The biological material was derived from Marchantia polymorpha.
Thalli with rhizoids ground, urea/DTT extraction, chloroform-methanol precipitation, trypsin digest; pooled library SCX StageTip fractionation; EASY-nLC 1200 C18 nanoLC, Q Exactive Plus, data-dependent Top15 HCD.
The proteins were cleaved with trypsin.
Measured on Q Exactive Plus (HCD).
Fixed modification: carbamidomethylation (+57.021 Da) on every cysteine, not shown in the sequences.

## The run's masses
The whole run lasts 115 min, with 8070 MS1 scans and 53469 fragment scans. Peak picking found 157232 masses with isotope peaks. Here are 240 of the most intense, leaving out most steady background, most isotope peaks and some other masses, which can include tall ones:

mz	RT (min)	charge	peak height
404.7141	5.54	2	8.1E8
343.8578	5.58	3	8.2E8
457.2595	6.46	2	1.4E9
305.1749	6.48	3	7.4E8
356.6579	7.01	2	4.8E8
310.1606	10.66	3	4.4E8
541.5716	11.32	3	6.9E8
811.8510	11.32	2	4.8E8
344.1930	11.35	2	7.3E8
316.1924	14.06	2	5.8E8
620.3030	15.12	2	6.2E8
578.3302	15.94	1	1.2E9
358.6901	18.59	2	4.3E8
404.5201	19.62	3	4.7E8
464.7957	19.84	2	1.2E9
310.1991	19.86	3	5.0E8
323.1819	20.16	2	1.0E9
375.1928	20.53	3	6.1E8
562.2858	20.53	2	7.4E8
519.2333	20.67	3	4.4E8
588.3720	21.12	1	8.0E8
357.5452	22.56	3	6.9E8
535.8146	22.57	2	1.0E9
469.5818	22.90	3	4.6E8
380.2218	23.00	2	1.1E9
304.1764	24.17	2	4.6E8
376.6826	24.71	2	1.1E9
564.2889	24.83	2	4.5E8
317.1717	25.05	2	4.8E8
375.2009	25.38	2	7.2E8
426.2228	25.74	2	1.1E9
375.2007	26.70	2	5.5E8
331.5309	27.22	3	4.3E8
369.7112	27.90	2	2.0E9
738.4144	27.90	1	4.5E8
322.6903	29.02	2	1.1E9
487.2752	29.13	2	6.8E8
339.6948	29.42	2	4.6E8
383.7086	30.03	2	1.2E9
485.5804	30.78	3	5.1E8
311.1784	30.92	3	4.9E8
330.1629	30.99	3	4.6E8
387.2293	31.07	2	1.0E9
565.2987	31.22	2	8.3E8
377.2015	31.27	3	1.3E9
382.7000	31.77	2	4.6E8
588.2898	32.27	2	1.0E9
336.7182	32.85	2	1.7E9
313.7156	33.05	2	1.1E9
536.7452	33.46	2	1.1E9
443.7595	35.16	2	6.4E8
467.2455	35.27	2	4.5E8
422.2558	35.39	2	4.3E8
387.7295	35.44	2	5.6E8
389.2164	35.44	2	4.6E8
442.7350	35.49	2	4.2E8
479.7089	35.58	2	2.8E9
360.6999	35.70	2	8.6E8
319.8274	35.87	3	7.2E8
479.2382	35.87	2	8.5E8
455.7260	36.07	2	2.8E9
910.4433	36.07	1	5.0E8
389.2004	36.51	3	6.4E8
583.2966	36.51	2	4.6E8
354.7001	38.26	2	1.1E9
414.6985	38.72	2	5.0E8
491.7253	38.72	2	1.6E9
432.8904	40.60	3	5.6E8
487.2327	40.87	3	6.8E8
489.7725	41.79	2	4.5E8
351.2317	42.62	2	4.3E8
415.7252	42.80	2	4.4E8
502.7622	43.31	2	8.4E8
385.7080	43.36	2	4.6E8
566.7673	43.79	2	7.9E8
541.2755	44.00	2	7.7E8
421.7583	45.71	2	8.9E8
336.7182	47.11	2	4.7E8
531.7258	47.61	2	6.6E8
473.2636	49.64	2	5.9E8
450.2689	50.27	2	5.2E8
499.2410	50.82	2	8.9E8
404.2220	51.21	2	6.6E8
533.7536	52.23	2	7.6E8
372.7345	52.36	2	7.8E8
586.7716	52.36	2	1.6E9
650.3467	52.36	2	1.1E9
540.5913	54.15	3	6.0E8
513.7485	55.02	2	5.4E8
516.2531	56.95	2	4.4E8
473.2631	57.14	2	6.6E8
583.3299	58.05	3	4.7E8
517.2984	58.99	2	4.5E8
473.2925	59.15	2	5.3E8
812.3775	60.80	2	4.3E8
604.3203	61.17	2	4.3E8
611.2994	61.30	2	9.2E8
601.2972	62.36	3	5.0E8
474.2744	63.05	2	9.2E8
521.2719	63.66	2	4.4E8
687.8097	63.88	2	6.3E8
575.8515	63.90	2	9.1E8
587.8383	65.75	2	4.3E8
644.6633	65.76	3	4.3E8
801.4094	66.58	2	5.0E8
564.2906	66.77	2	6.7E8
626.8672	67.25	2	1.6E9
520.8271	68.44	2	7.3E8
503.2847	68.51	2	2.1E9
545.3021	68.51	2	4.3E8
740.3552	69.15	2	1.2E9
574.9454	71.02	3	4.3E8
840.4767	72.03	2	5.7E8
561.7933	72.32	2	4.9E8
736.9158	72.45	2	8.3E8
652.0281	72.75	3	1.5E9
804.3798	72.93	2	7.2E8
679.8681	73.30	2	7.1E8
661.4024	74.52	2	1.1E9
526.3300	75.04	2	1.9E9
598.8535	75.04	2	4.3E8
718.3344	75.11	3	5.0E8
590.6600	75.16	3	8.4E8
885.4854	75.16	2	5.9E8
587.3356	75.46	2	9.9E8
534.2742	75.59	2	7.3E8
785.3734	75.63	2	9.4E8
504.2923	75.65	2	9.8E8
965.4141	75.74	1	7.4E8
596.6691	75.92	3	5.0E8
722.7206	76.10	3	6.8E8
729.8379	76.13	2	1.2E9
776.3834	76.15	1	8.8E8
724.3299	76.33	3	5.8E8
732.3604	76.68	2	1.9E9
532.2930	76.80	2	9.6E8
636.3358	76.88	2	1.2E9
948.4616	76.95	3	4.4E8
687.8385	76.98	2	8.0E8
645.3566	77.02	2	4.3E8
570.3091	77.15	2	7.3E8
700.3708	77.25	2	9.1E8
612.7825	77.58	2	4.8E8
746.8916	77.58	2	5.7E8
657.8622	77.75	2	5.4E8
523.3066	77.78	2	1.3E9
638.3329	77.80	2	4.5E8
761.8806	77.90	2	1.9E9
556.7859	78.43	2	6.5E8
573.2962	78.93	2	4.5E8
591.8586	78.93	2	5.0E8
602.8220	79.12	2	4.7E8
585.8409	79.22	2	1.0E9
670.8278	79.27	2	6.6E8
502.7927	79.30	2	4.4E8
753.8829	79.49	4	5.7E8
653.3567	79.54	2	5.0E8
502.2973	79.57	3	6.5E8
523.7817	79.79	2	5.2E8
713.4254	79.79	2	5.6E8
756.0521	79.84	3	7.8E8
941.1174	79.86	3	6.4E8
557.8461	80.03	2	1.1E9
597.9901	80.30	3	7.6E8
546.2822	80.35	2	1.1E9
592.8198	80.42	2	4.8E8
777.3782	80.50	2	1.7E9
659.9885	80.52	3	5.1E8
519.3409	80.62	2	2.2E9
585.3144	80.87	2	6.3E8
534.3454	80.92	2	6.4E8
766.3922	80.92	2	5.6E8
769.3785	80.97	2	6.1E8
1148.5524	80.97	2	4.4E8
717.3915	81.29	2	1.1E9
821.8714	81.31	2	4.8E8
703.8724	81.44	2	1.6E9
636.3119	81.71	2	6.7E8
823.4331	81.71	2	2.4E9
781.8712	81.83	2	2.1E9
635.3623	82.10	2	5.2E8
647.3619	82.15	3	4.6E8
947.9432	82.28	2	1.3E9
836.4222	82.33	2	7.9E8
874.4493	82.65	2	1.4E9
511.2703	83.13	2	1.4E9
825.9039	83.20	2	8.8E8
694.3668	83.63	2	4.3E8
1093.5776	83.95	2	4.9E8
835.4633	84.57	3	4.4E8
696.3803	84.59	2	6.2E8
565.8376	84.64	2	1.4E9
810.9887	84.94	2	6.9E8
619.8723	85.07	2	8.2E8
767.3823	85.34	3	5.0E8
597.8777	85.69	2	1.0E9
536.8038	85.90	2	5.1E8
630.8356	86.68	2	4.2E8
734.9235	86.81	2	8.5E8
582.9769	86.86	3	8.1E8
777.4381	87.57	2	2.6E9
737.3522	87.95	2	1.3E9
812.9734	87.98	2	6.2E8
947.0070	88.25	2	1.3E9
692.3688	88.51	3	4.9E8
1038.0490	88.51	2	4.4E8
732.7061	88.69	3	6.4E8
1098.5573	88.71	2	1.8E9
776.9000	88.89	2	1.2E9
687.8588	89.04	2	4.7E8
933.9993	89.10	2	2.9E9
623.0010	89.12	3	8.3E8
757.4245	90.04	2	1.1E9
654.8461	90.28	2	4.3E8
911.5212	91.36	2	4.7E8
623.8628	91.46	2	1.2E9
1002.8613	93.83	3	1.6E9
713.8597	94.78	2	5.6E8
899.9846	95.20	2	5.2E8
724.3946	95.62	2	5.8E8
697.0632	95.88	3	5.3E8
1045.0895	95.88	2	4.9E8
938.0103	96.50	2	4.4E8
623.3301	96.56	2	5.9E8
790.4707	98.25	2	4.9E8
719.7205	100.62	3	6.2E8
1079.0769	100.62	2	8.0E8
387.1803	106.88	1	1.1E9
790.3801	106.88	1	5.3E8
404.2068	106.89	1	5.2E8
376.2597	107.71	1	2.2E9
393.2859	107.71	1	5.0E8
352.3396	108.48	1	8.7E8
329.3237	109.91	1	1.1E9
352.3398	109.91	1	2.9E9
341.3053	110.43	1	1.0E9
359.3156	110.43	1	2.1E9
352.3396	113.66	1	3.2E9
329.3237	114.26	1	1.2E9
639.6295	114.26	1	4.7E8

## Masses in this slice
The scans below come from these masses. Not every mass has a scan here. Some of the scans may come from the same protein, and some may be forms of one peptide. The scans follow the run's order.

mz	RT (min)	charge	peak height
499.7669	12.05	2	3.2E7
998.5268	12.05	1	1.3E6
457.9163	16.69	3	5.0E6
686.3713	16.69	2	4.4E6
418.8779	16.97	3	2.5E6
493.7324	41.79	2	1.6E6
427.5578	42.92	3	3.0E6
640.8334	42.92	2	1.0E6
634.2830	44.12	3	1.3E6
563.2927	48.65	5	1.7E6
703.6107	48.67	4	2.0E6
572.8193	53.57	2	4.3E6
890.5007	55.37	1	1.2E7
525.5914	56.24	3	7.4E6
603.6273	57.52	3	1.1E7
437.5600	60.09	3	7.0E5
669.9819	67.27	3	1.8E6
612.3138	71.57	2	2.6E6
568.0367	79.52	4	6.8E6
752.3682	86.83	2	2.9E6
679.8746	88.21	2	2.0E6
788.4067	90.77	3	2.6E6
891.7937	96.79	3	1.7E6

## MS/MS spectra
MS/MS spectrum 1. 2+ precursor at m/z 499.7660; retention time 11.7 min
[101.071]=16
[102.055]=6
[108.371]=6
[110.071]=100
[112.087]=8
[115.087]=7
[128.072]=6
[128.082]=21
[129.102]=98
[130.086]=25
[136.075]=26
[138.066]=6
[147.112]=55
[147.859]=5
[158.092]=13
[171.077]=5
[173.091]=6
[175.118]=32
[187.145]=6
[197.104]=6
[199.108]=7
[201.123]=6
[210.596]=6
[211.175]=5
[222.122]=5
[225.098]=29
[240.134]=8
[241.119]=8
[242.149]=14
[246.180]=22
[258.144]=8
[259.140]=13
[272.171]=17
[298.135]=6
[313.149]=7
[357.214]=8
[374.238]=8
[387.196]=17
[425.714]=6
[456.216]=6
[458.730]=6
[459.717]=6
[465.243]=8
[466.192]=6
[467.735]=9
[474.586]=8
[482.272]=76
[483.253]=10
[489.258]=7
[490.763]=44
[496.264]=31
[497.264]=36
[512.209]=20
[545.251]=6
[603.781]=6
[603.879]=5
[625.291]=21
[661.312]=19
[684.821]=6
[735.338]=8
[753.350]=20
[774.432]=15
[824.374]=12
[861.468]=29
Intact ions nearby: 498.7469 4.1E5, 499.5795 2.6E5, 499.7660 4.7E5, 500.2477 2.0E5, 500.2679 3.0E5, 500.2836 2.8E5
Peak annotations: 147.11 -> y1 +K, 246.18 -> y2 +V, 374.24 -> y3 +Q, 774.43 -> y7, 861.47 -> y8 +S, 225.10 -> b2 +HS, 512.21 -> b5 +SEA, 625.29 -> b6 +I, 313.15 -> b6^2, 753.35 -> b7 +Q, 129.10 -> y1-H2O, 130.09 -> y1-NH3, 357.21 -> y3-NH3, 735.34 -> b7-H2O, 197.10 -> a2, 490.76 -> parent-H2O^2, 101.07 -> immonium Q, 102.06 -> immonium E, 110.07 -> immonium H
ID: HSSEAIQVK, probability 99%
From: AAA+ ATPase domain-containing protein (MARPO_0023s0143, A0A2R6XCK9)

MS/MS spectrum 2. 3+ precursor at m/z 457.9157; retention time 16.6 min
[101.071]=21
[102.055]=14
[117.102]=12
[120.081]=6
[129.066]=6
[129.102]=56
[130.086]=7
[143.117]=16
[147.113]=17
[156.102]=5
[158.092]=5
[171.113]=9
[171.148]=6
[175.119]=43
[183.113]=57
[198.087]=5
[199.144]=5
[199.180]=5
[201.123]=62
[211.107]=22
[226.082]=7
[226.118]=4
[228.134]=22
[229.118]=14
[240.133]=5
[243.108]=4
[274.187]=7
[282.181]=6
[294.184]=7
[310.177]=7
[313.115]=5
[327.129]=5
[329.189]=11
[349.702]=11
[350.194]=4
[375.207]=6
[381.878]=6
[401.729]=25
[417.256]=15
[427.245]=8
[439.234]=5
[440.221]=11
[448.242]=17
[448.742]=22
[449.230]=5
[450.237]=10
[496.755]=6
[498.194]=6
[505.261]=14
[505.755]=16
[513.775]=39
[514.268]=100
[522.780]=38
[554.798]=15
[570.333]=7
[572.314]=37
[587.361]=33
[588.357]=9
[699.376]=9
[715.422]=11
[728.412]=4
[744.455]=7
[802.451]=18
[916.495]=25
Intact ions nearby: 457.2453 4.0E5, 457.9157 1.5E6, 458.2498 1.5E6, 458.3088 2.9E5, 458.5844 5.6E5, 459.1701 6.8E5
Peak annotations: 175.12 -> y1 +R, 417.26 -> y3 +NK, 587.36 -> y5 +GI, 294.18 -> y5^2, 715.42 -> y6 +Q, 802.45 -> y7 +S, 401.73 -> y7^2, 916.50 -> y8 +N, 522.78 -> y9^2 +Q, 572.31 -> y10^2 +V, 381.88 -> y10^3, 229.12 -> b2 +EV, 158.09 -> y1-NH3, 570.33 -> y5-NH3, 349.70 -> y6-NH3^2, 450.24 -> y8-NH3^2, 513.78 -> y9-H2O^2, 514.27 -> y9-NH3^2, 211.11 -> b2-H2O, 310.18 -> b3-H2O, 102.06 -> a1, 201.12 -> a2, 143.12 -> int(GI-CO), 171.11 -> int(GI), 171.15 -> int(VV-CO), 199.14 -> int(VV), 228.13 -> int(VQ), 243.11 -> int(QN), 101.07 -> immonium Q
ID: EVVQNSQGINKR, probability 99%
From: SKP1 component dimerisation domain-containing protein (AXG93_2016s1400, A0A176VX57)

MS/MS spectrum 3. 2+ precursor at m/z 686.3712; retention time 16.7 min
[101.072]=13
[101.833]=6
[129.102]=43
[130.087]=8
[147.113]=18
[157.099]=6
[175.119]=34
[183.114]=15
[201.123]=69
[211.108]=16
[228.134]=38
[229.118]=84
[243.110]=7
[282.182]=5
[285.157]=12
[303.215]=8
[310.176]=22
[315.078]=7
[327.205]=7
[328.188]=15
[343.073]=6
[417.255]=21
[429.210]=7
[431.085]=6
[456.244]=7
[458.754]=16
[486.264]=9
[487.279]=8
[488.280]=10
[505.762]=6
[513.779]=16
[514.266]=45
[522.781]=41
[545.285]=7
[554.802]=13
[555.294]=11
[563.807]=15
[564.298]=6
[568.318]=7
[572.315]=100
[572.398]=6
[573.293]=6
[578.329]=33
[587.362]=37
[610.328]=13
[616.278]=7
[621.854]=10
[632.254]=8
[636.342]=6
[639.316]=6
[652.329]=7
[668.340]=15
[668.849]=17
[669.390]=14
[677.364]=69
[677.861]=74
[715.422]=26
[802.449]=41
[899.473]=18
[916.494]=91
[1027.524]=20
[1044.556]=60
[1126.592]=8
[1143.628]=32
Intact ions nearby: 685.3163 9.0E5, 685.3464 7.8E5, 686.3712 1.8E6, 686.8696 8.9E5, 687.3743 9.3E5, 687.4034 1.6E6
The same neutral mass as scan 2, in a different charge state and at about the same time. Recurring here: that scan's y1, y3, y5, y6, y7, y8, y9^2 and y10^2.
Peak annotations: 175.12 -> y1 +R, 303.22 -> y2 +K, 417.26 -> y3 +N, 587.36 -> y5 +GI, 715.42 -> y6 +Q, 802.45 -> y7 +S, 916.49 -> y8 +N, 458.75 -> y8^2, 1044.56 -> y9 +Q, 522.78 -> y9^2, 1143.63 -> y10 +V, 572.32 -> y10^2, 621.85 -> y11^2 +V, 229.12 -> b2 +EV, 328.19 -> b3 +V, 456.24 -> b4 +Q, 899.47 -> y8-NH3, 1027.52 -> y9-NH3, 513.78 -> y9-H2O^2, 514.27 -> y9-NH3^2, 1126.59 -> y10-NH3, 563.81 -> y10-NH3^2, 211.11 -> b2-H2O, 310.18 -> b3-H2O, 639.32 -> b6-H2O, 201.12 -> a2, 677.36 -> parent-H2O^2, 677.86 -> parent-NH3^2, 228.13 -> int(VQ), 243.11 -> int(QN), 285.16 -> int(GIN), 327.21 -> int(VVQ), 429.21 -> int(VQNS), 101.07 -> immonium Q
ID: EVVQNSQGINKR, probability 99%
From: SKP1 component dimerisation domain-containing protein (AXG93_2016s1400, A0A176VX57)

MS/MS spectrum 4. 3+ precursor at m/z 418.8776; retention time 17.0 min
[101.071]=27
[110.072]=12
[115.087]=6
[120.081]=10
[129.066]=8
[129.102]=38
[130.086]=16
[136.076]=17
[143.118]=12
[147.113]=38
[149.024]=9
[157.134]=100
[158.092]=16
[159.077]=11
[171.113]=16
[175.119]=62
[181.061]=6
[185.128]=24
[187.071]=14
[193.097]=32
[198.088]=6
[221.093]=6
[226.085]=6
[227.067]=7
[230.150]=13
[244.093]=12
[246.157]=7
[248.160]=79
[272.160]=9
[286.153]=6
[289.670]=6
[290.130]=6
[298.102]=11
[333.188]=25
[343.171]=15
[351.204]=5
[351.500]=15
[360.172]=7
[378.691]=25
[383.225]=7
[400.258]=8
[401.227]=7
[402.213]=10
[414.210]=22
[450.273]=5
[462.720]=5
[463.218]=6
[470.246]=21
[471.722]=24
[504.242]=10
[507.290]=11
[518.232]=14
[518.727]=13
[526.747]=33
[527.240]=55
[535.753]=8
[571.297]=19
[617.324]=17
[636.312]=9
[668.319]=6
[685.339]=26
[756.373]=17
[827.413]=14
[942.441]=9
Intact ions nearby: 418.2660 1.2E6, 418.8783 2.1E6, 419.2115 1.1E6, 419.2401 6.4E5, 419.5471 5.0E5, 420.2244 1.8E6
Peak annotations: 175.12 -> y1 +R, 246.16 -> y2 +A, 333.19 -> y3 +S, 470.25 -> y4 +H, 571.30 -> y5 +T, 286.15 -> y5^2, 685.34 -> y6 +N, 343.17 -> y6^2, 756.37 -> y7 +A, 378.69 -> y7^2, 827.41 -> y8 +A, 414.21 -> y8^2, 942.44 -> y9 +D, 471.72 -> y9^2, 535.75 -> y10^2 +Q, 185.13 -> b2 +AL, 158.09 -> y1-NH3, 462.72 -> y9-H2O^2, 526.75 -> y10-H2O^2, 527.24 -> y10-NH3^2, 157.13 -> a2, 159.08 -> int(SA), 187.07 -> int(DA), 244.09 -> int(QD), 101.07 -> immonium Q, 110.07 -> immonium H, 463.22 -> y9-H2O^2 13C
ID: ALQDAANTHSAR, probability 99%
From: TMPIT-like protein (AXG93_2423s1310, A0A176VQG6)

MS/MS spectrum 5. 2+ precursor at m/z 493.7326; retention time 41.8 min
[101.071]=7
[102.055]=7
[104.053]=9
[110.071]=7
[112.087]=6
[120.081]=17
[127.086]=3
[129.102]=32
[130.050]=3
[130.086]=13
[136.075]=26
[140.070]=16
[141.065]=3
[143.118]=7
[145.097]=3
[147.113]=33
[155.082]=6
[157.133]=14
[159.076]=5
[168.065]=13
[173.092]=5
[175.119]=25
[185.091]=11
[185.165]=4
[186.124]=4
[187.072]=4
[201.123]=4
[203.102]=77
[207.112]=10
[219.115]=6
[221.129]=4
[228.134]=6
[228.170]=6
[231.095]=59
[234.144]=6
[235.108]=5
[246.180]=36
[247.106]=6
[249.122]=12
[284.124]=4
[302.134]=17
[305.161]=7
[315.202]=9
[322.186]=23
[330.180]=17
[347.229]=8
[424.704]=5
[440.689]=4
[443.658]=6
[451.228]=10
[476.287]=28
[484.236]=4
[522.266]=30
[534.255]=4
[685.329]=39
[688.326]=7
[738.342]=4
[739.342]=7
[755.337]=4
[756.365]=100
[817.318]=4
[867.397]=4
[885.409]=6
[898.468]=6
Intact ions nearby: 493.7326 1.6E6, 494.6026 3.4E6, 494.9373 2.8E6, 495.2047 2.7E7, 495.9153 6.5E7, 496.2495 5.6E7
Peak annotations: 175.12 -> y1 +R, 322.19 -> y2 +F, 451.23 -> y3 +E, 522.27 -> y4 +A, 685.33 -> y5 +Y, 756.37 -> y6 +A, 885.41 -> y7 +E, 231.10 -> b2 +TE, 302.13 -> b3 +A, 305.16 -> y2-NH3, 739.34 -> y6-NH3, 867.40 -> y7-H2O, 284.12 -> b3-H2O, 203.10 -> a2, 207.11 -> int(AY-CO), 235.11 -> int(AY), 102.06 -> immonium E, 112.09 -> immonium R-NH3, 120.08 -> immonium F, 136.08 -> immonium Y
ID: TEAYAEFR, probability 99%
From: AAA+ ATPase domain-containing protein (MARPO_0023s0143, A0A2R6XCK9)

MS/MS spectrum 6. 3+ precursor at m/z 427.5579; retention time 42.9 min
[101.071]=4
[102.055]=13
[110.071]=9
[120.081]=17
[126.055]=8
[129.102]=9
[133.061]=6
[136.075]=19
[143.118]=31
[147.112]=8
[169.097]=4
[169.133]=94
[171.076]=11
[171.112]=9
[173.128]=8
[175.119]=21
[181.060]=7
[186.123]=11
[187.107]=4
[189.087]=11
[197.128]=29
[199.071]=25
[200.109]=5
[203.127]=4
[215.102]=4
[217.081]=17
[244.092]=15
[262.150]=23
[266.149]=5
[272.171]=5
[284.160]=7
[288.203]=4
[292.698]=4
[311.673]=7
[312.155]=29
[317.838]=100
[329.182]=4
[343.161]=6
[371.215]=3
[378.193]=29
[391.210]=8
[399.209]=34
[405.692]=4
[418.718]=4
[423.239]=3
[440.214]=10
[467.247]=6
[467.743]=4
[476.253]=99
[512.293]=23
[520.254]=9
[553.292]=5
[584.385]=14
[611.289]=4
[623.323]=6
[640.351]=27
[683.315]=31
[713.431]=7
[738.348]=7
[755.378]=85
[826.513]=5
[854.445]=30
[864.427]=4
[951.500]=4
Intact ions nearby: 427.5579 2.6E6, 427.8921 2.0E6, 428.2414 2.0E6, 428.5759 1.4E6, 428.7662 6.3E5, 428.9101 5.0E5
Peak annotations: 175.12 -> y1 +R, 262.15 -> y2 +S, 399.21 -> y3 +H, 200.11 -> y3^2, 512.29 -> y4 +L, 640.35 -> y5 +Q, 755.38 -> y6 +D, 378.19 -> y6^2, 854.45 -> y7 +V, 951.50 -> y8 +P, 476.25 -> y8^2, 317.84 -> y8^3, 217.08 -> b2 +ES, 623.32 -> y5-NH3, 311.67 -> y5-H2O^2, 738.35 -> y6-NH3, 418.72 -> y7-H2O^2, 467.25 -> y8-H2O^2, 467.74 -> y8-NH3^2, 199.07 -> b2-H2O, 312.16 -> b3-H2O, 102.06 -> a1, 189.09 -> a2, 169.13 -> int(PV-CO), 187.11 -> int(VD-CO), 197.13 -> int(PV), 215.10 -> int(VD), 244.09 -> int(DQ), 343.16 -> int(VDQ), 440.21 -> int(PVDQ), 101.07 -> immonium Q, 110.07 -> immonium H
ID: ESIPVDQLHSR, probability 99%
From: Protein SCAR (AXG93_3943s1200, A0A176WCT8)

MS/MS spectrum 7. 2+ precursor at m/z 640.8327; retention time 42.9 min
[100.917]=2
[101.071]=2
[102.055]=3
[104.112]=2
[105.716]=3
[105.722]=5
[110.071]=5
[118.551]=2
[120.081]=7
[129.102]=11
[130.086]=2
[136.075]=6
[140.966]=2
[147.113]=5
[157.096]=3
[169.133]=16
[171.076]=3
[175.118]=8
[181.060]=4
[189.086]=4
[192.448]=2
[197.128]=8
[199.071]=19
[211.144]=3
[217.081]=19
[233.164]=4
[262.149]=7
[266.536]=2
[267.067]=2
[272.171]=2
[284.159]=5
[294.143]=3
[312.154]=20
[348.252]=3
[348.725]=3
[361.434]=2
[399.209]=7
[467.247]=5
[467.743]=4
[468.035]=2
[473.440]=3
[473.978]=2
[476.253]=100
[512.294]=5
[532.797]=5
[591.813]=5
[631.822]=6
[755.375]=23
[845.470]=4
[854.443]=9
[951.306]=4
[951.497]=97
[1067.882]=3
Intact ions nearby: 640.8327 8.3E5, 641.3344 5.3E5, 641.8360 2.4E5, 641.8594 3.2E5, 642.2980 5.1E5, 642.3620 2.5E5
Same neutral mass as scan 6, at another charge and at about the same time. Shared peaks include scan 6's y1, y2, y3, y4, y6, y7, y8 and y8^2.
Peak annotations: 175.12 -> y1 +R, 262.15 -> y2 +S, 399.21 -> y3 +H, 512.29 -> y4 +L, 755.38 -> y6 +DQ, 854.44 -> y7 +V, 951.50 -> y8 +P, 476.25 -> y8^2, 532.80 -> y9^2 +I, 217.08 -> b2 +ES, 467.25 -> y8-H2O^2, 467.74 -> y8-NH3^2, 199.07 -> b2-H2O, 312.15 -> b3-H2O, 102.06 -> a1, 189.09 -> a2, 631.82 -> parent-H2O^2, 169.13 -> int(PV-CO), 197.13 -> int(PV), 211.14 -> int(IP), 101.07 -> immonium Q, 110.07 -> immonium H
ID: ESIPVDQLHSR, probability 99%
From: Protein SCAR (AXG93_3943s1200, A0A176WCT8)

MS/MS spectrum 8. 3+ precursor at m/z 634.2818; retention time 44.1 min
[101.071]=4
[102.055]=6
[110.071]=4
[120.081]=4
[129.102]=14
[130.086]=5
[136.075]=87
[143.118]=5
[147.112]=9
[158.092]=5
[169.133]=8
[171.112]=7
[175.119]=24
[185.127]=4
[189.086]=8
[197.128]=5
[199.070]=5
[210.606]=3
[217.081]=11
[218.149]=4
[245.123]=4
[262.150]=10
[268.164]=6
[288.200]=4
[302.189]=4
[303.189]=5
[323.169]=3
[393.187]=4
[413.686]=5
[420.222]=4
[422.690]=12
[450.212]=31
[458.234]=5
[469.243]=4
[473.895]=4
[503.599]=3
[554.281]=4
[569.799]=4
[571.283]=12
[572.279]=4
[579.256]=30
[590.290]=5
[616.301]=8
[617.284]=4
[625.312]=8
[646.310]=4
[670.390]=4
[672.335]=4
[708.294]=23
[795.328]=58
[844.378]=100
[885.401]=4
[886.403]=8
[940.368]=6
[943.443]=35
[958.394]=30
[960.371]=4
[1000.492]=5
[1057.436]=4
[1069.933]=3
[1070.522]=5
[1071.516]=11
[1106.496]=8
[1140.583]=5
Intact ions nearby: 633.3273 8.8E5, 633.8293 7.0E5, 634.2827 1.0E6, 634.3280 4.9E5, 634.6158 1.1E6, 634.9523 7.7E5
Peak annotations: 175.12 -> y1 +R, 262.15 -> y2 +S, 393.19 -> y3 +M, 450.21 -> y4 +G, 579.26 -> y5 +E, 708.29 -> y6 +E, 795.33 -> y7 +S, 958.39 -> y8 +Y, 571.28 -> b5, 672.34 -> b6 +T, 844.38 -> b8 +GD, 422.69 -> b8^2, 943.44 -> b9 +V, 1106.50 -> b10 +Y, 158.09 -> y1-NH3, 245.12 -> y2-NH3, 940.37 -> y8-H2O, 413.69 -> b8-H2O^2, 189.09 -> int(DT-CO), 199.07 -> int(DT-H2O), 217.08 -> int(DT), 102.06 -> immonium E, 136.08 -> immonium Y
ID: IRDADTGDVYSEEGMSR, probability 99%
From: Protein SCAR (AXG93_3943s1200, A0A176WCT8)

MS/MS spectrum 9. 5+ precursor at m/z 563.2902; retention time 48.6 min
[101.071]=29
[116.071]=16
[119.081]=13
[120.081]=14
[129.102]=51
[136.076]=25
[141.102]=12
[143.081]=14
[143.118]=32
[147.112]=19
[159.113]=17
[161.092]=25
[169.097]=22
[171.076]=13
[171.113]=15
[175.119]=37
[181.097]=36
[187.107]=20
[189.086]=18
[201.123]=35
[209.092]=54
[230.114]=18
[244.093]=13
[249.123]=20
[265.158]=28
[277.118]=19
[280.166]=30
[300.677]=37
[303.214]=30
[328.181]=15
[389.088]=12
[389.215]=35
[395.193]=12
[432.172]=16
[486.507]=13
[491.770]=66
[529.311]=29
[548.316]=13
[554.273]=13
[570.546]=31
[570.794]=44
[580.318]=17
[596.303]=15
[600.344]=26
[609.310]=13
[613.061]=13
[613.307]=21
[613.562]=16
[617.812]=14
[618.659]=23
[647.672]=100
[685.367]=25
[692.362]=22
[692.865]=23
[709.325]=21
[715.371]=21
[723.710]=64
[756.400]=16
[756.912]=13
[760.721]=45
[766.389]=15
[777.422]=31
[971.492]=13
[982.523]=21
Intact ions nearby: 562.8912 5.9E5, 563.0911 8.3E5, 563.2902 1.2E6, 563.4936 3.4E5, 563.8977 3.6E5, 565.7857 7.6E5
Peak annotations: 175.12 -> y1 +R, 303.21 -> y2 +K, 529.31 -> y4 +PE, 265.16 -> y4^2, 600.34 -> y5 +A, 300.68 -> y5^2, 715.37 -> y6 +D, 982.52 -> y9 +PAV, 491.77 -> y9^2, 328.18 -> y9^3, 692.36 -> y13^2, 756.40 -> y14^2 +K, 580.32 -> y16^3 +VQ, 618.66 -> y17^3 +D, 647.67 -> y18^3 +S, 685.37 -> y19^3 +I, 723.71 -> y20^3 +D, 766.39 -> y21^3 +Q, 209.09 -> b2-H2O, 395.19 -> b4-H2O, 141.10 -> int(PA-CO), 143.12 -> int(AV-CO), 159.11 -> int(VS-CO), 161.09 -> int(ST-CO), 169.10 -> int(PA), 171.08 -> int(ST-H2O), 171.11 -> int(AV), 187.11 -> int(VS), 189.09 -> int(ST), 201.12 -> int(IS), 230.11 -> int(TQ), 244.09 -> int(QD), 432.17 -> int(STQD), 101.07 -> immonium Q, 692.87 -> y13^2 13C
ID: EPVSTQDISDVQKGESKPAVDAPEKR picked at isotope +2, probability 95%
From: Protein SCAR (AXG93_3943s1200, A0A176WCT8)

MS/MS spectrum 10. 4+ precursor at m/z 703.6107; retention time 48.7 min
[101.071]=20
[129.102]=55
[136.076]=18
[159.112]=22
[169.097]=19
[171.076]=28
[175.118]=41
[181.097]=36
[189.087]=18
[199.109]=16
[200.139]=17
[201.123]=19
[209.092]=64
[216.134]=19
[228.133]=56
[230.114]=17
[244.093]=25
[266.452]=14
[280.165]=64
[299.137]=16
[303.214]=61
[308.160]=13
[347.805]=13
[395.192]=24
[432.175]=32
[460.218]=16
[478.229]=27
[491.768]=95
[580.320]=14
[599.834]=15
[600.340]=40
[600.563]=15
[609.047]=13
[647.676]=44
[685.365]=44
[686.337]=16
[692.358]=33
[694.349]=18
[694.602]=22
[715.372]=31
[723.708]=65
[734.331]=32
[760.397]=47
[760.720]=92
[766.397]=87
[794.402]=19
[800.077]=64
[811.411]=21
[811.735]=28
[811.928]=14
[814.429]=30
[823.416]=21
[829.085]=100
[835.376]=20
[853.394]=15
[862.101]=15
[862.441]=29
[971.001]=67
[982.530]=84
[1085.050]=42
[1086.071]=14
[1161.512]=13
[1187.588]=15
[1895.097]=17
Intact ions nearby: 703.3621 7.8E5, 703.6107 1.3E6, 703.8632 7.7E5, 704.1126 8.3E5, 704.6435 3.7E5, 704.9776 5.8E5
Peak annotations: 175.12 -> y1 +R, 303.21 -> y2 +K, 600.34 -> y5 +APE, 715.37 -> y6 +D, 814.43 -> y7 +V, 982.53 -> y9 +PA, 491.77 -> y9^2, 692.36 -> y13^2, 580.32 -> y16^3 +VQK, 971.00 -> y18^2 +SD, 647.68 -> y18^3, 685.37 -> y19^3 +I, 1085.05 -> y20^2 +D, 723.71 -> y20^3, 766.40 -> y21^3 +Q, 800.08 -> y22^3 +T, 829.09 -> y23^3 +S, 862.10 -> y24^3 +V, 811.93 -> y15-NH3^2, 209.09 -> b2-H2O, 308.16 -> b3-H2O, 395.19 -> b4-H2O, 853.39 -> b8-NH3, 199.11 -> a2, 169.10 -> int(PA), 171.08 -> int(ST-H2O), 189.09 -> int(ST), 200.14 -> int(VQ-CO), 201.12 -> int(IS), 216.13 -> int(SK), 228.13 -> int(VQ), 230.11 -> int(TQ), 244.09 -> int(QD), 432.18 -> int(STQD), 101.07 -> immonium Q, 862.44 -> y24^3 13C
ID: EPVSTQDISDVQKGESKPAVDAPEKR picked at isotope +1, probability 99%
From: Protein SCAR (AXG93_3943s1200, A0A176WCT8)

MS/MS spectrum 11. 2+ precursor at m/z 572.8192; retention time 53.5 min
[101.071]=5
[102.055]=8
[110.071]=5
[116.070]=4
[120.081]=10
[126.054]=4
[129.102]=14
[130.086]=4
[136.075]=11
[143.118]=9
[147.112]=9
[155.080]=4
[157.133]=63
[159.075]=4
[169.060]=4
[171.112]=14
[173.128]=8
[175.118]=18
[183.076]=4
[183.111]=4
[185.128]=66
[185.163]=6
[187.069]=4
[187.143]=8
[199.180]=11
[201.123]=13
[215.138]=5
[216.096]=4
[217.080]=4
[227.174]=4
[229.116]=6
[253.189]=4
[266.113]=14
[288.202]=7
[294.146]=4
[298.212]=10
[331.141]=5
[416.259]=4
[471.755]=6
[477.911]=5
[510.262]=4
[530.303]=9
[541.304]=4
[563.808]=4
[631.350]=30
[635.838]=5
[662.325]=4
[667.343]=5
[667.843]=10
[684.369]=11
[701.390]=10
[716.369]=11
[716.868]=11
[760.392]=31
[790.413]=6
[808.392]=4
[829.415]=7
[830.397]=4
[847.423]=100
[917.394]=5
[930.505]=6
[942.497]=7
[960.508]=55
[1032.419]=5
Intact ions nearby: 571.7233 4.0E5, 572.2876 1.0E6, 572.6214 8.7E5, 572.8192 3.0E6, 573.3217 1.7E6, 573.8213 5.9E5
Peak annotations: 175.12 -> y1 +R, 288.20 -> y2 +L, 416.26 -> y3 +Q, 530.30 -> y4 +N, 631.35 -> y5 +T, 760.39 -> y6 +E, 847.42 -> y7 +S, 960.51 -> y8 +L, 185.13 -> b2 +AL, 298.21 -> b3 +L, 829.42 -> y7-H2O, 830.40 -> y7-NH3, 942.50 -> y8-H2O, 471.76 -> y8-H2O^2, 157.13 -> a2, 563.81 -> parent-H2O^2, 173.13 -> int(LS-CO), 183.11 -> int(LS-H2O), 199.18 -> int(LL-CO), 201.12 -> int(LS), 216.10 -> int(TN), 217.08 -> int(SE), 227.17 -> int(LL), 101.07 -> immonium Q, 102.06 -> immonium E
ID: ALLSETNQLR, probability 99%
From: Protein SCAR (AXG93_3943s1200, A0A176WCT8)

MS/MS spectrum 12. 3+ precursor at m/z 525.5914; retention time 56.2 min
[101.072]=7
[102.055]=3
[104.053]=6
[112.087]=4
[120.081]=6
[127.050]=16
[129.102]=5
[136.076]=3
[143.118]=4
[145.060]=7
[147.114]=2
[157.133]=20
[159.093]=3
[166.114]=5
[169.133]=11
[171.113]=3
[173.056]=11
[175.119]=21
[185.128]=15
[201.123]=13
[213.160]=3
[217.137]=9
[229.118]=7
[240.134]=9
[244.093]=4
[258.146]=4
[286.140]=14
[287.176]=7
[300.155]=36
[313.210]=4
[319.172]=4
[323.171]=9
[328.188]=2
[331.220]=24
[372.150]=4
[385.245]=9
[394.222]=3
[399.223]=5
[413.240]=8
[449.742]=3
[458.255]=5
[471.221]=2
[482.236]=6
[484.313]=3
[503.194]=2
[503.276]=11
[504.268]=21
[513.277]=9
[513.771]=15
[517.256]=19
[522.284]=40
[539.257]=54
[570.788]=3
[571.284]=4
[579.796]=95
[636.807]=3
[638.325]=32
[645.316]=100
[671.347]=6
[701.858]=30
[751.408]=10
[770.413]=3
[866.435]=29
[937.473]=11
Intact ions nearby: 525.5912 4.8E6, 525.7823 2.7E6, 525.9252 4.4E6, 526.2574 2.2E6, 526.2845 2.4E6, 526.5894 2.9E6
Peak annotations: 175.12 -> y1 +R, 331.22 -> y2 +R, 166.11 -> y2^2, 394.22 -> y6^2, 458.26 -> y7^2 +Q, 522.28 -> y8^2 +Q, 579.80 -> y9^2 +D, 645.32 -> y10^2 +M, 701.86 -> y11^2 +L, 173.06 -> b2 +GD, 286.14 -> b3 +L, 313.21 -> y2-H2O, 671.35 -> y5-NH3, 770.41 -> y6-NH3, 449.74 -> y7-NH3^2, 513.28 -> y8-H2O^2, 513.77 -> y8-NH3^2, 570.79 -> y9-H2O^2, 571.28 -> y9-NH3^2, 636.81 -> y10-NH3^2, 145.06 -> a2, 258.15 -> a3, 201.12 -> int(DL-CO), 229.12 -> int(DL), 244.09 -> int(DQ), 372.15 -> int(DQQ), 471.22 -> int(DQQV), 503.19 -> int(MDQQ), 102.06 -> immonium E, 104.05 -> immonium M, 112.09 -> immonium R-NH3
ID: GDLMDQQVELDRR, probability 99%
From: AAA+ ATPase domain-containing protein (MARPO_0023s0143, A0A2R6XCK9)

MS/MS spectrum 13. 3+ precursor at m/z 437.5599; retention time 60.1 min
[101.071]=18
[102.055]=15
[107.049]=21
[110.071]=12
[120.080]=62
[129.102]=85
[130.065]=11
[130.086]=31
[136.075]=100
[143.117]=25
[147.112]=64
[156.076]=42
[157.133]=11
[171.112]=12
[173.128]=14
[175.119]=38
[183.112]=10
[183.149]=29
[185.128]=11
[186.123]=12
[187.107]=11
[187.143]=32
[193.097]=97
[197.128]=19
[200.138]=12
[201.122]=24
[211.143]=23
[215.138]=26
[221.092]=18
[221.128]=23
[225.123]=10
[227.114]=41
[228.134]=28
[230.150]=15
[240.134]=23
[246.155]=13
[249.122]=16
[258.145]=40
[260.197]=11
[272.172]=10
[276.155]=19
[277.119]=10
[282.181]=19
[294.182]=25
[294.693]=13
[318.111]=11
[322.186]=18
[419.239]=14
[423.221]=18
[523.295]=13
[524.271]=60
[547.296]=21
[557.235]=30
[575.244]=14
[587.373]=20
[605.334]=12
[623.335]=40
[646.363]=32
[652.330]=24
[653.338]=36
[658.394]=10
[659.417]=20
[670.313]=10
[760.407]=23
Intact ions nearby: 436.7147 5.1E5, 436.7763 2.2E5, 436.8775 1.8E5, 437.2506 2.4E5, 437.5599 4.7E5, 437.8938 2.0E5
Peak annotations: 147.11 -> y1 +K, 276.16 -> y2 +E, 423.22 -> y3 +F, 524.27 -> y4 +T, 623.34 -> y5 +V, 258.15 -> b2 +EK, 575.24 -> b5 +MDA, 129.10 -> y1-H2O, 130.09 -> y1-NH3, 605.33 -> y5-H2O, 240.13 -> b2-H2O, 557.24 -> b5-H2O, 670.31 -> b6-H2O, 102.06 -> a1, 230.15 -> a2, 318.11 -> int(MDA), 120.08 -> immonium F
ID: EKMDAIVTFEK, probability 98%
From: AAA+ ATPase domain-containing protein (MARPO_0023s0143, A0A2R6XCK9)

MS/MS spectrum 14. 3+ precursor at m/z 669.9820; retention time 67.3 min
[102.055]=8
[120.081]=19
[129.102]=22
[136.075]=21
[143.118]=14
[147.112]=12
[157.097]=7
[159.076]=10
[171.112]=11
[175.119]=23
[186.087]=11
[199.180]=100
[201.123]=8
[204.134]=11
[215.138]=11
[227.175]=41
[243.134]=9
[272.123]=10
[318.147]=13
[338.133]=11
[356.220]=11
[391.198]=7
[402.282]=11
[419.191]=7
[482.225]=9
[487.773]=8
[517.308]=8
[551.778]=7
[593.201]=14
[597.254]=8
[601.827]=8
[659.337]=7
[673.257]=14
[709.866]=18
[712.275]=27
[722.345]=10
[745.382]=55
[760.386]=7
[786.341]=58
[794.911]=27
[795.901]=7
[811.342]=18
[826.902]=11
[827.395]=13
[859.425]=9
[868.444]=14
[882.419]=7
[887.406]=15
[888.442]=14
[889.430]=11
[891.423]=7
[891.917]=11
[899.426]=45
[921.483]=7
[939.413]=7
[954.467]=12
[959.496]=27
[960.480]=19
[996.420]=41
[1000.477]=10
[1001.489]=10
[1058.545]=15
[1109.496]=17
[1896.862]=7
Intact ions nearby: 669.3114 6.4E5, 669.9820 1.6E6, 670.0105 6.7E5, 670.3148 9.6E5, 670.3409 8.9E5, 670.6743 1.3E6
Peak annotations: 147.11 -> y1 +K, 204.13 -> y2 +G, 482.23 -> y4 +YD, 597.25 -> y5 +D, 712.28 -> y6 +D, 811.34 -> y7 +V, 939.41 -> y8 +Q, 996.42 -> y9 +G, 1109.50 -> y10 +I, 673.26 -> b6, 786.34 -> b7 +I, 899.43 -> b8 +I, 129.10 -> y1-H2O, 659.34 -> y12-H2O^2, 722.35 -> b7-CH4SO, 102.06 -> immonium E, 136.08 -> immonium Y
ID: THM[+15.9949]TEGIIIGQVDDYDGK, probability 99%
From: AAA+ ATPase domain-containing protein (MARPO_0023s0143, A0A2R6XCK9)

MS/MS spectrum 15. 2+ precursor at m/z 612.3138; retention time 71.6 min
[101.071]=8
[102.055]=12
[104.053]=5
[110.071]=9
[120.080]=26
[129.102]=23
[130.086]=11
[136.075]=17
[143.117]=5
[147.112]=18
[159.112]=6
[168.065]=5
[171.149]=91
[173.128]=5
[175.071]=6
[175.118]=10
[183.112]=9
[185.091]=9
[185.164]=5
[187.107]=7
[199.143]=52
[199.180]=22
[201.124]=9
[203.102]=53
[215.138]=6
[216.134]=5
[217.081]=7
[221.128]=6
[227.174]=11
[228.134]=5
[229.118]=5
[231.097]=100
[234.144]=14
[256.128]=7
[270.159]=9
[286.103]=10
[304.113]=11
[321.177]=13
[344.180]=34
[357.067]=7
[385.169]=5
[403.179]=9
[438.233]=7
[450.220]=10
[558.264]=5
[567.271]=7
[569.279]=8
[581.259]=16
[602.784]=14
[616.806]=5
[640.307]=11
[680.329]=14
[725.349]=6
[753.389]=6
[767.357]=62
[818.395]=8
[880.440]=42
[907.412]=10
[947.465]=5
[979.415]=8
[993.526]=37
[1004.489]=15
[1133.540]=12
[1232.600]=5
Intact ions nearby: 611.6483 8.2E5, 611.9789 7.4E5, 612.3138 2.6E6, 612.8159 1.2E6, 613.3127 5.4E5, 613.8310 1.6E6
Peak annotations: 147.11 -> y1 +K, 234.14 -> y2 +S, 321.18 -> y3 +S, 450.22 -> y4 +E, 581.26 -> y5 +M, 680.33 -> y6 +V, 767.36 -> y7 +S, 880.44 -> y8 +L, 993.53 -> y9 +L, 231.10 -> b2 +TE, 344.18 -> b3 +L, 129.10 -> y1-H2O, 130.09 -> y1-NH3, 216.13 -> y2-H2O, 203.10 -> a2, 159.11 -> int(SV-CO), 173.13 -> int(LS-CO), 175.07 -> int(SS), 183.11 -> int(LS-H2O), 187.11 -> int(SV), 199.18 -> int(LL-CO), 201.12 -> int(LS), 217.08 -> int(ES), 227.17 -> int(LL), 286.10 -> int(ESS-H2O), 304.11 -> int(ESS), 102.06 -> immonium E, 104.05 -> immonium M
ID: TELLSVMESSK, probability 99%
From: AAA+ ATPase domain-containing protein (MARPO_0023s0143, A0A2R6XCK9)

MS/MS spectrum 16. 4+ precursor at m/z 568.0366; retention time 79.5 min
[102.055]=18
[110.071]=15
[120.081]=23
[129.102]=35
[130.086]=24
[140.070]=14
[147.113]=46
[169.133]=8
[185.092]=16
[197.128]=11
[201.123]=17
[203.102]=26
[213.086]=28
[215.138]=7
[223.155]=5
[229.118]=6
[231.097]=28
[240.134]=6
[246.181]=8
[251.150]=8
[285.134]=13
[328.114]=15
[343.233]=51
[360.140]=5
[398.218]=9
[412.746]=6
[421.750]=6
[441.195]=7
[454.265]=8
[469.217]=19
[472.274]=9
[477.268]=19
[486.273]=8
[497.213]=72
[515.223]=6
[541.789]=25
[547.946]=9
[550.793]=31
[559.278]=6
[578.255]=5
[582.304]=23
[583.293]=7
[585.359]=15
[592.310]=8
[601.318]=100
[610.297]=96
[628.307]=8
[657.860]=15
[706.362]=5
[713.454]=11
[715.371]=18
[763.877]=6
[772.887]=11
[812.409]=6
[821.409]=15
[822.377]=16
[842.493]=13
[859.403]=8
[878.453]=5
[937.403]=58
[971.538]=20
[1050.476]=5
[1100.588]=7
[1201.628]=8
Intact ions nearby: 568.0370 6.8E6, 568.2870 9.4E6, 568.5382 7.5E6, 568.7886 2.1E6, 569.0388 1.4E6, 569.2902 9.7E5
Peak annotations: 147.11 -> y1 +K, 246.18 -> y2 +V, 343.23 -> y3 +P, 472.27 -> y4 +E, 585.36 -> y5 +L, 713.45 -> y6 +K, 842.49 -> y7 +E, 421.75 -> y7^2, 971.54 -> y8 +E, 486.27 -> y8^2, 1100.59 -> y9 +E, 550.79 -> y9^2, 1201.63 -> y10 +T, 601.32 -> y10^2, 657.86 -> y11^2 +L, 715.37 -> y12^2 +D, 772.89 -> y13^2 +D, 821.41 -> y14^2 +P, 547.95 -> y14^3, 231.10 -> b2 +ET, 515.22 -> b4 +FH, 628.31 -> b5 +L, 129.10 -> y1-H2O, 130.09 -> y1-NH3, 454.27 -> y4-H2O, 412.75 -> y7-H2O^2, 477.27 -> y8-H2O^2, 541.79 -> y9-H2O^2, 592.31 -> y10-H2O^2, 706.36 -> y12-H2O^2, 763.88 -> y13-H2O^2, 812.41 -> y14-H2O^2, 213.09 -> b2-H2O, 497.21 -> b4-H2O, 610.30 -> b5-H2O, 822.38 -> b7-H2O, 937.40 -> b8-H2O, 102.06 -> a1, 203.10 -> a2, 169.13 -> int(PV-CO), 197.13 -> int(PV), 201.12 -> int(DL-CO), 215.14 -> int(LT), 223.16 -> int(HL-CO), 229.12 -> int(DL), 251.15 -> int(HL), 285.13 -> int(FH), 328.11 -> int(PDD), 360.14 -> int(TEE), 398.22 -> int(FHL), 441.20 -> int(LPDD), 110.07 -> immonium H, 120.08 -> immonium F
ID: ETFHLPDDLTEEEKLEPVK, probability 99%
From: SKP1 component dimerisation domain-containing protein (AXG93_2016s1400, A0A176VX57)

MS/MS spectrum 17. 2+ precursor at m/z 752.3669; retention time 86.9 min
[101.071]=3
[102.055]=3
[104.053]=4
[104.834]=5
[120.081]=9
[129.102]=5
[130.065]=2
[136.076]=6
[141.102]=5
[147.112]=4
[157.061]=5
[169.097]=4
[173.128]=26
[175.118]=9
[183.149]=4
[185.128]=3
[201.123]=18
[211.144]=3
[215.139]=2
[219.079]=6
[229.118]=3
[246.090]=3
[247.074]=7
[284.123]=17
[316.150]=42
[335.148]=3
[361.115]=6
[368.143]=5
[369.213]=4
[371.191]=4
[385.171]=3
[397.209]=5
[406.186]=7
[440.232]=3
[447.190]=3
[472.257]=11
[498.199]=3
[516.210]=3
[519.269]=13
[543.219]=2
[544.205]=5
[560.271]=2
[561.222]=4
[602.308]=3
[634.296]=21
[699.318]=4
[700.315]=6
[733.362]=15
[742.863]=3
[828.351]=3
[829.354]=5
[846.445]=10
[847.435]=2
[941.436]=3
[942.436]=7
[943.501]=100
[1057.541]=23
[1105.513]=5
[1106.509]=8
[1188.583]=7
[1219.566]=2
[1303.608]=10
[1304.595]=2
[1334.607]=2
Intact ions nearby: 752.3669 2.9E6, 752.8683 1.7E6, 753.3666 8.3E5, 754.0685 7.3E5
Peak annotations: 175.12 -> y1 +R, 335.15 -> y2 +C, 406.19 -> y3 +A, 519.27 -> y4 +L, 634.30 -> y5 +D, 733.36 -> y6 +V, 846.45 -> y7 +L, 943.50 -> y8 +P, 472.26 -> y8^2, 1057.54 -> y9 +N, 1188.58 -> y10 +M, 1303.61 -> y11 +D, 201.12 -> b2 +SL, 316.15 -> b3 +D, 447.19 -> b4 +M, 543.22 -> b5-H2O, 544.21 -> b5-NH3, 173.13 -> a2, 183.15 -> int(PL-CO), 185.13 -> int(LA), 211.14 -> int(PL), 219.08 -> int(DM-CO), 229.12 -> int(LD), 246.09 -> int(MN), 247.07 -> int(DM), 361.12 -> int(DMN), 104.05 -> immonium M
ID: SLDMNPLVDLACR, probability 99%
From: SKP1 component dimerisation domain-containing protein (AXG93_2016s1400, A0A176VX57)

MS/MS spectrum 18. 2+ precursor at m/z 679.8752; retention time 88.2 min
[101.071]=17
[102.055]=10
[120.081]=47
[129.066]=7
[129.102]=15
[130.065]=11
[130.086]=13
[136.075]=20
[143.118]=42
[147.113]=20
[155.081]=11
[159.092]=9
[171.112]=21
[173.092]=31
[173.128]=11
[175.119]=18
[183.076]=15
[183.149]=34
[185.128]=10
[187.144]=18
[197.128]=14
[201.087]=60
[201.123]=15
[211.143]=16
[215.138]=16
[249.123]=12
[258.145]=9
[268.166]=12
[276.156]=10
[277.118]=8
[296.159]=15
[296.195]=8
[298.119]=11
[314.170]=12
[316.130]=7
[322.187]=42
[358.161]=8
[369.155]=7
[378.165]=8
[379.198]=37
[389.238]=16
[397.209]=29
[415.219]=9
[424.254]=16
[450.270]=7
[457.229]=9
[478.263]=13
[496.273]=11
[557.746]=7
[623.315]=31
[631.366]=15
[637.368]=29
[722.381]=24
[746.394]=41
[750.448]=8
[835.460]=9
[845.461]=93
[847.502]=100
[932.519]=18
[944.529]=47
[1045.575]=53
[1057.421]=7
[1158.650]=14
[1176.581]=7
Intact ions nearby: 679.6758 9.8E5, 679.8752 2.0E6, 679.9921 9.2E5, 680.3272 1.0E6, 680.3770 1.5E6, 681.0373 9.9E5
Peak annotations: 147.11 -> y1 +K, 276.16 -> y2 +E, 389.24 -> y3 +L, 631.37 -> y5 +EL, 746.39 -> y6 +D, 845.46 -> y7 +V, 944.53 -> y8 +V, 1045.58 -> y9 +T, 1158.65 -> y10 +L, 201.09 -> b2 +EA, 314.17 -> b3 +L, 415.22 -> b4 +T, 129.10 -> y1-H2O, 130.09 -> y1-NH3, 258.15 -> y2-H2O, 183.08 -> b2-H2O, 296.16 -> b3-H2O, 397.21 -> b4-H2O, 496.27 -> b5-H2O, 102.06 -> a1, 173.09 -> a2, 358.16 -> int(DEL), 457.23 -> int(VDEL)
ID: EALTVVDELLEK, probability 99%
From: AAA+ ATPase domain-containing protein (MARPO_0023s0143, A0A2R6XCK9)

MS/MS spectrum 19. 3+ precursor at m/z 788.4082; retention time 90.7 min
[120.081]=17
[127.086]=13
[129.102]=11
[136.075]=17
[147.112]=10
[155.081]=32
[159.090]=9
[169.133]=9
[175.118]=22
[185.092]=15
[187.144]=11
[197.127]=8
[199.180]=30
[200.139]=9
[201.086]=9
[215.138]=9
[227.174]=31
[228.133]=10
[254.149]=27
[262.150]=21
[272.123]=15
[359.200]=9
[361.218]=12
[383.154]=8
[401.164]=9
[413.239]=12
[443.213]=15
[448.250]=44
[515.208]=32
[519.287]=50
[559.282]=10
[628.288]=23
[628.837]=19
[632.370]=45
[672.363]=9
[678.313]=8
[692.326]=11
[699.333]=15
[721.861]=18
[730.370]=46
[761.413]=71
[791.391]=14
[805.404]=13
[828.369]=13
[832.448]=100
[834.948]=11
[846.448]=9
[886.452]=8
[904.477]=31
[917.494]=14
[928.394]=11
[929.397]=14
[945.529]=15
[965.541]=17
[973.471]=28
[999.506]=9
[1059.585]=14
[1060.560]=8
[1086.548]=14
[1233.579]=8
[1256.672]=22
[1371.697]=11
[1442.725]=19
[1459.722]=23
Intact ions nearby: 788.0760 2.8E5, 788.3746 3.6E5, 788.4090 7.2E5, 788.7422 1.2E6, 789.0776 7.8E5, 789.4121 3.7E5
Peak annotations: 175.12 -> y1 +R, 262.15 -> y2 +S, 361.22 -> y3 +V, 448.25 -> y4 +S, 519.29 -> y5 +A, 632.37 -> y6 +L, 761.41 -> y7 +E, 832.45 -> y8 +A, 945.53 -> y9 +L, 1059.59 -> y10 +N, 1459.72 -> y14, 730.37 -> y14^2, 227.17 -> b2 +IL, 413.24 -> b4 +AD, 805.40 -> b8, 904.48 -> b9 +V, 721.86 -> y14-NH3^2, 199.18 -> a2, 169.13 -> int(VP-CO), 185.09 -> int(PS), 197.13 -> int(VP), 200.14 -> int(NL-CO), 201.09 -> int(AE), 228.13 -> int(NL), 272.12 -> int(PSS), 401.16 -> int(PSSE), 515.21 -> int(PSSEN), 628.29 -> int(PSSENL), 120.08 -> immonium F
ID: ILADFSSAVPSSENLAELASVSR, probability 99%
From: Protein SCAR (AXG93_3943s1200, A0A176WCT8)

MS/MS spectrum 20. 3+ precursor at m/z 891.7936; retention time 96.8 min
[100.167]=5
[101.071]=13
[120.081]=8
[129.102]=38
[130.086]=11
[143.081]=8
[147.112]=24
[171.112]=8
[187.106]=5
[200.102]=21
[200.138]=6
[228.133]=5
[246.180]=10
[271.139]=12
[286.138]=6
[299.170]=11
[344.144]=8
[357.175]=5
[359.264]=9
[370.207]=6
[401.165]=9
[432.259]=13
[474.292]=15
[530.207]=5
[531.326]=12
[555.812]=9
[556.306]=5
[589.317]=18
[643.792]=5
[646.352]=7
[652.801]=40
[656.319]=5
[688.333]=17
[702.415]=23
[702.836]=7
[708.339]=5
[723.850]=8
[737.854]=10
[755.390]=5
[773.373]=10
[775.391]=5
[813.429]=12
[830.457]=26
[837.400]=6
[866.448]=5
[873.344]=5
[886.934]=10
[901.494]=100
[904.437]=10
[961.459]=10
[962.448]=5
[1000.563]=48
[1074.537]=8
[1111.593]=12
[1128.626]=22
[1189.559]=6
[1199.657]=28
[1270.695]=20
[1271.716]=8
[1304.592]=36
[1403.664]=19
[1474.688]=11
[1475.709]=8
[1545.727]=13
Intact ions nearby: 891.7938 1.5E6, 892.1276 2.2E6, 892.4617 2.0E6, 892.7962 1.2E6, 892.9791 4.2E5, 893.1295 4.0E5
Peak annotations: 147.11 -> y1 +K, 246.18 -> y2 +V, 359.26 -> y3 +L, 474.29 -> y4 +D, 589.32 -> y5 +D, 830.46 -> y7 +QL, 901.49 -> y8 +A, 1000.56 -> y9 +V, 1128.63 -> y10 +Q, 1199.66 -> y11 +A, 1270.70 -> y12 +A, 432.26 -> b4, 531.33 -> b5 +V, 646.35 -> b6 +D, 775.39 -> b7 +E, 904.44 -> b8 +E, 961.46 -> b9 +G, 1074.54 -> b10 +L, 1189.56 -> b11 +D, 1304.59 -> b12 +D, 652.80 -> b12^2, 1403.66 -> b13 +V, 1474.69 -> b14 +A, 737.85 -> b14^2, 1545.73 -> b15 +A, 773.37 -> b15^2, 837.40 -> b16^2 +Q, 886.93 -> b17^2 +V, 129.10 -> y1-H2O, 130.09 -> y1-NH3, 813.43 -> y7-NH3, 1111.59 -> y10-NH3, 555.81 -> y10-H2O^2, 556.31 -> y10-NH3^2, 643.79 -> b12-H2O^2, 143.08 -> int(AA), 171.11 -> int(GL), 200.10 -> int(AQ), 200.14 -> int(QV-CO), 228.13 -> int(QV), 271.14 -> int(AAQ), 286.14 -> int(GLD), 299.17 -> int(AQV), 344.14 -> int(VDE), 357.18 -> int(QLD), 370.21 -> int(VAAQ), 401.17 -> int(GLDD), 101.07 -> immonium Q, 120.08 -> immonium F
ID: KFGVVDEEGLDDVAAQVAQLDDLVK, probability 99%
From: AAA+ ATPase domain-containing protein (MARPO_0023s0143, A0A2R6XCK9)

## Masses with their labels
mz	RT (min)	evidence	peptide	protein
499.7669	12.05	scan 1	HSSEAIQVK	AAA+ ATPase domain-containing protein (A0A2R6XCK9)
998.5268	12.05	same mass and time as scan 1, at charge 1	HSSEAIQVK	AAA+ ATPase domain-containing protein (A0A2R6XCK9)
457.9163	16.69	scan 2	EVVQNSQGINKR	SKP1 component dimerisation domain-containing protein (A0A176VX57)
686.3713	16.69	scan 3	EVVQNSQGINKR	SKP1 component dimerisation domain-containing protein (A0A176VX57)
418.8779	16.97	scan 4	ALQDAANTHSAR	TMPIT-like protein (A0A176VQG6)
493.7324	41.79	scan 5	TEAYAEFR	AAA+ ATPase domain-containing protein (A0A2R6XCK9)
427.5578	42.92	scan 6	ESIPVDQLHSR	Protein SCAR (A0A176WCT8)
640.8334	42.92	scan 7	ESIPVDQLHSR	Protein SCAR (A0A176WCT8)
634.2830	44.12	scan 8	IRDADTGDVYSEEGMSR	Protein SCAR (A0A176WCT8)
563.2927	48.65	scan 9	EPVSTQDISDVQKGESKPAVDAPEKR picked at isotope +2	Protein SCAR (A0A176WCT8)
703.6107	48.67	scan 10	EPVSTQDISDVQKGESKPAVDAPEKR picked at isotope +1	Protein SCAR (A0A176WCT8)
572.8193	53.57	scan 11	ALLSETNQLR	Protein SCAR (A0A176WCT8)
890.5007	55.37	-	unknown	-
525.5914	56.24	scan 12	GDLMDQQVELDRR	AAA+ ATPase domain-containing protein (A0A2R6XCK9)
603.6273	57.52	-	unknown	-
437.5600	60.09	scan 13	EKMDAIVTFEK	AAA+ ATPase domain-containing protein (A0A2R6XCK9)
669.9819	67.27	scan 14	THM[+15.9949]TEGIIIGQVDDYDGK	AAA+ ATPase domain-containing protein (A0A2R6XCK9)
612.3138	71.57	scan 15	TELLSVMESSK	AAA+ ATPase domain-containing protein (A0A2R6XCK9)
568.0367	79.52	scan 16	ETFHLPDDLTEEEKLEPVK	SKP1 component dimerisation domain-containing protein (A0A176VX57)
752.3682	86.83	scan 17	SLDMNPLVDLACR	SKP1 component dimerisation domain-containing protein (A0A176VX57)
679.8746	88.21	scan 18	EALTVVDELLEK	AAA+ ATPase domain-containing protein (A0A2R6XCK9)
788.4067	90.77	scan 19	ILADFSSAVPSSENLAELASVSR	Protein SCAR (A0A176WCT8)
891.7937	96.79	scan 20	KFGVVDEEGLDDVAAQVAQLDDLVK	AAA+ ATPase domain-containing protein (A0A2R6XCK9)

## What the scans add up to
- Scans 1, 5, 12, 13, 14, 15, 18 and 20: 8 peptides of AAA+ ATPase domain-containing protein (MARPO_0023s0143, A0A2R6XCK9). These scans cover residues 134-153, 230-247, 275-285, 334-358, 542-550, 595-607 and 905-915 of its 1160 residues.
- Scans 2, 3, 16 and 17: 3 peptides of SKP1 component dimerisation domain-containing protein (AXG93_2016s1400, A0A176VX57). These scans cover residues 208-219, 277-289 and 305-323 of its 581 residues.
- Scans 6, 7, 8, 9, 10, 11 and 19: 5 peptides of Protein SCAR (AXG93_3943s1200, A0A176WCT8). These scans cover residues 92-101, 204-214, 335-351, 1031-1056 and 1151-1173 of its 1610 residues.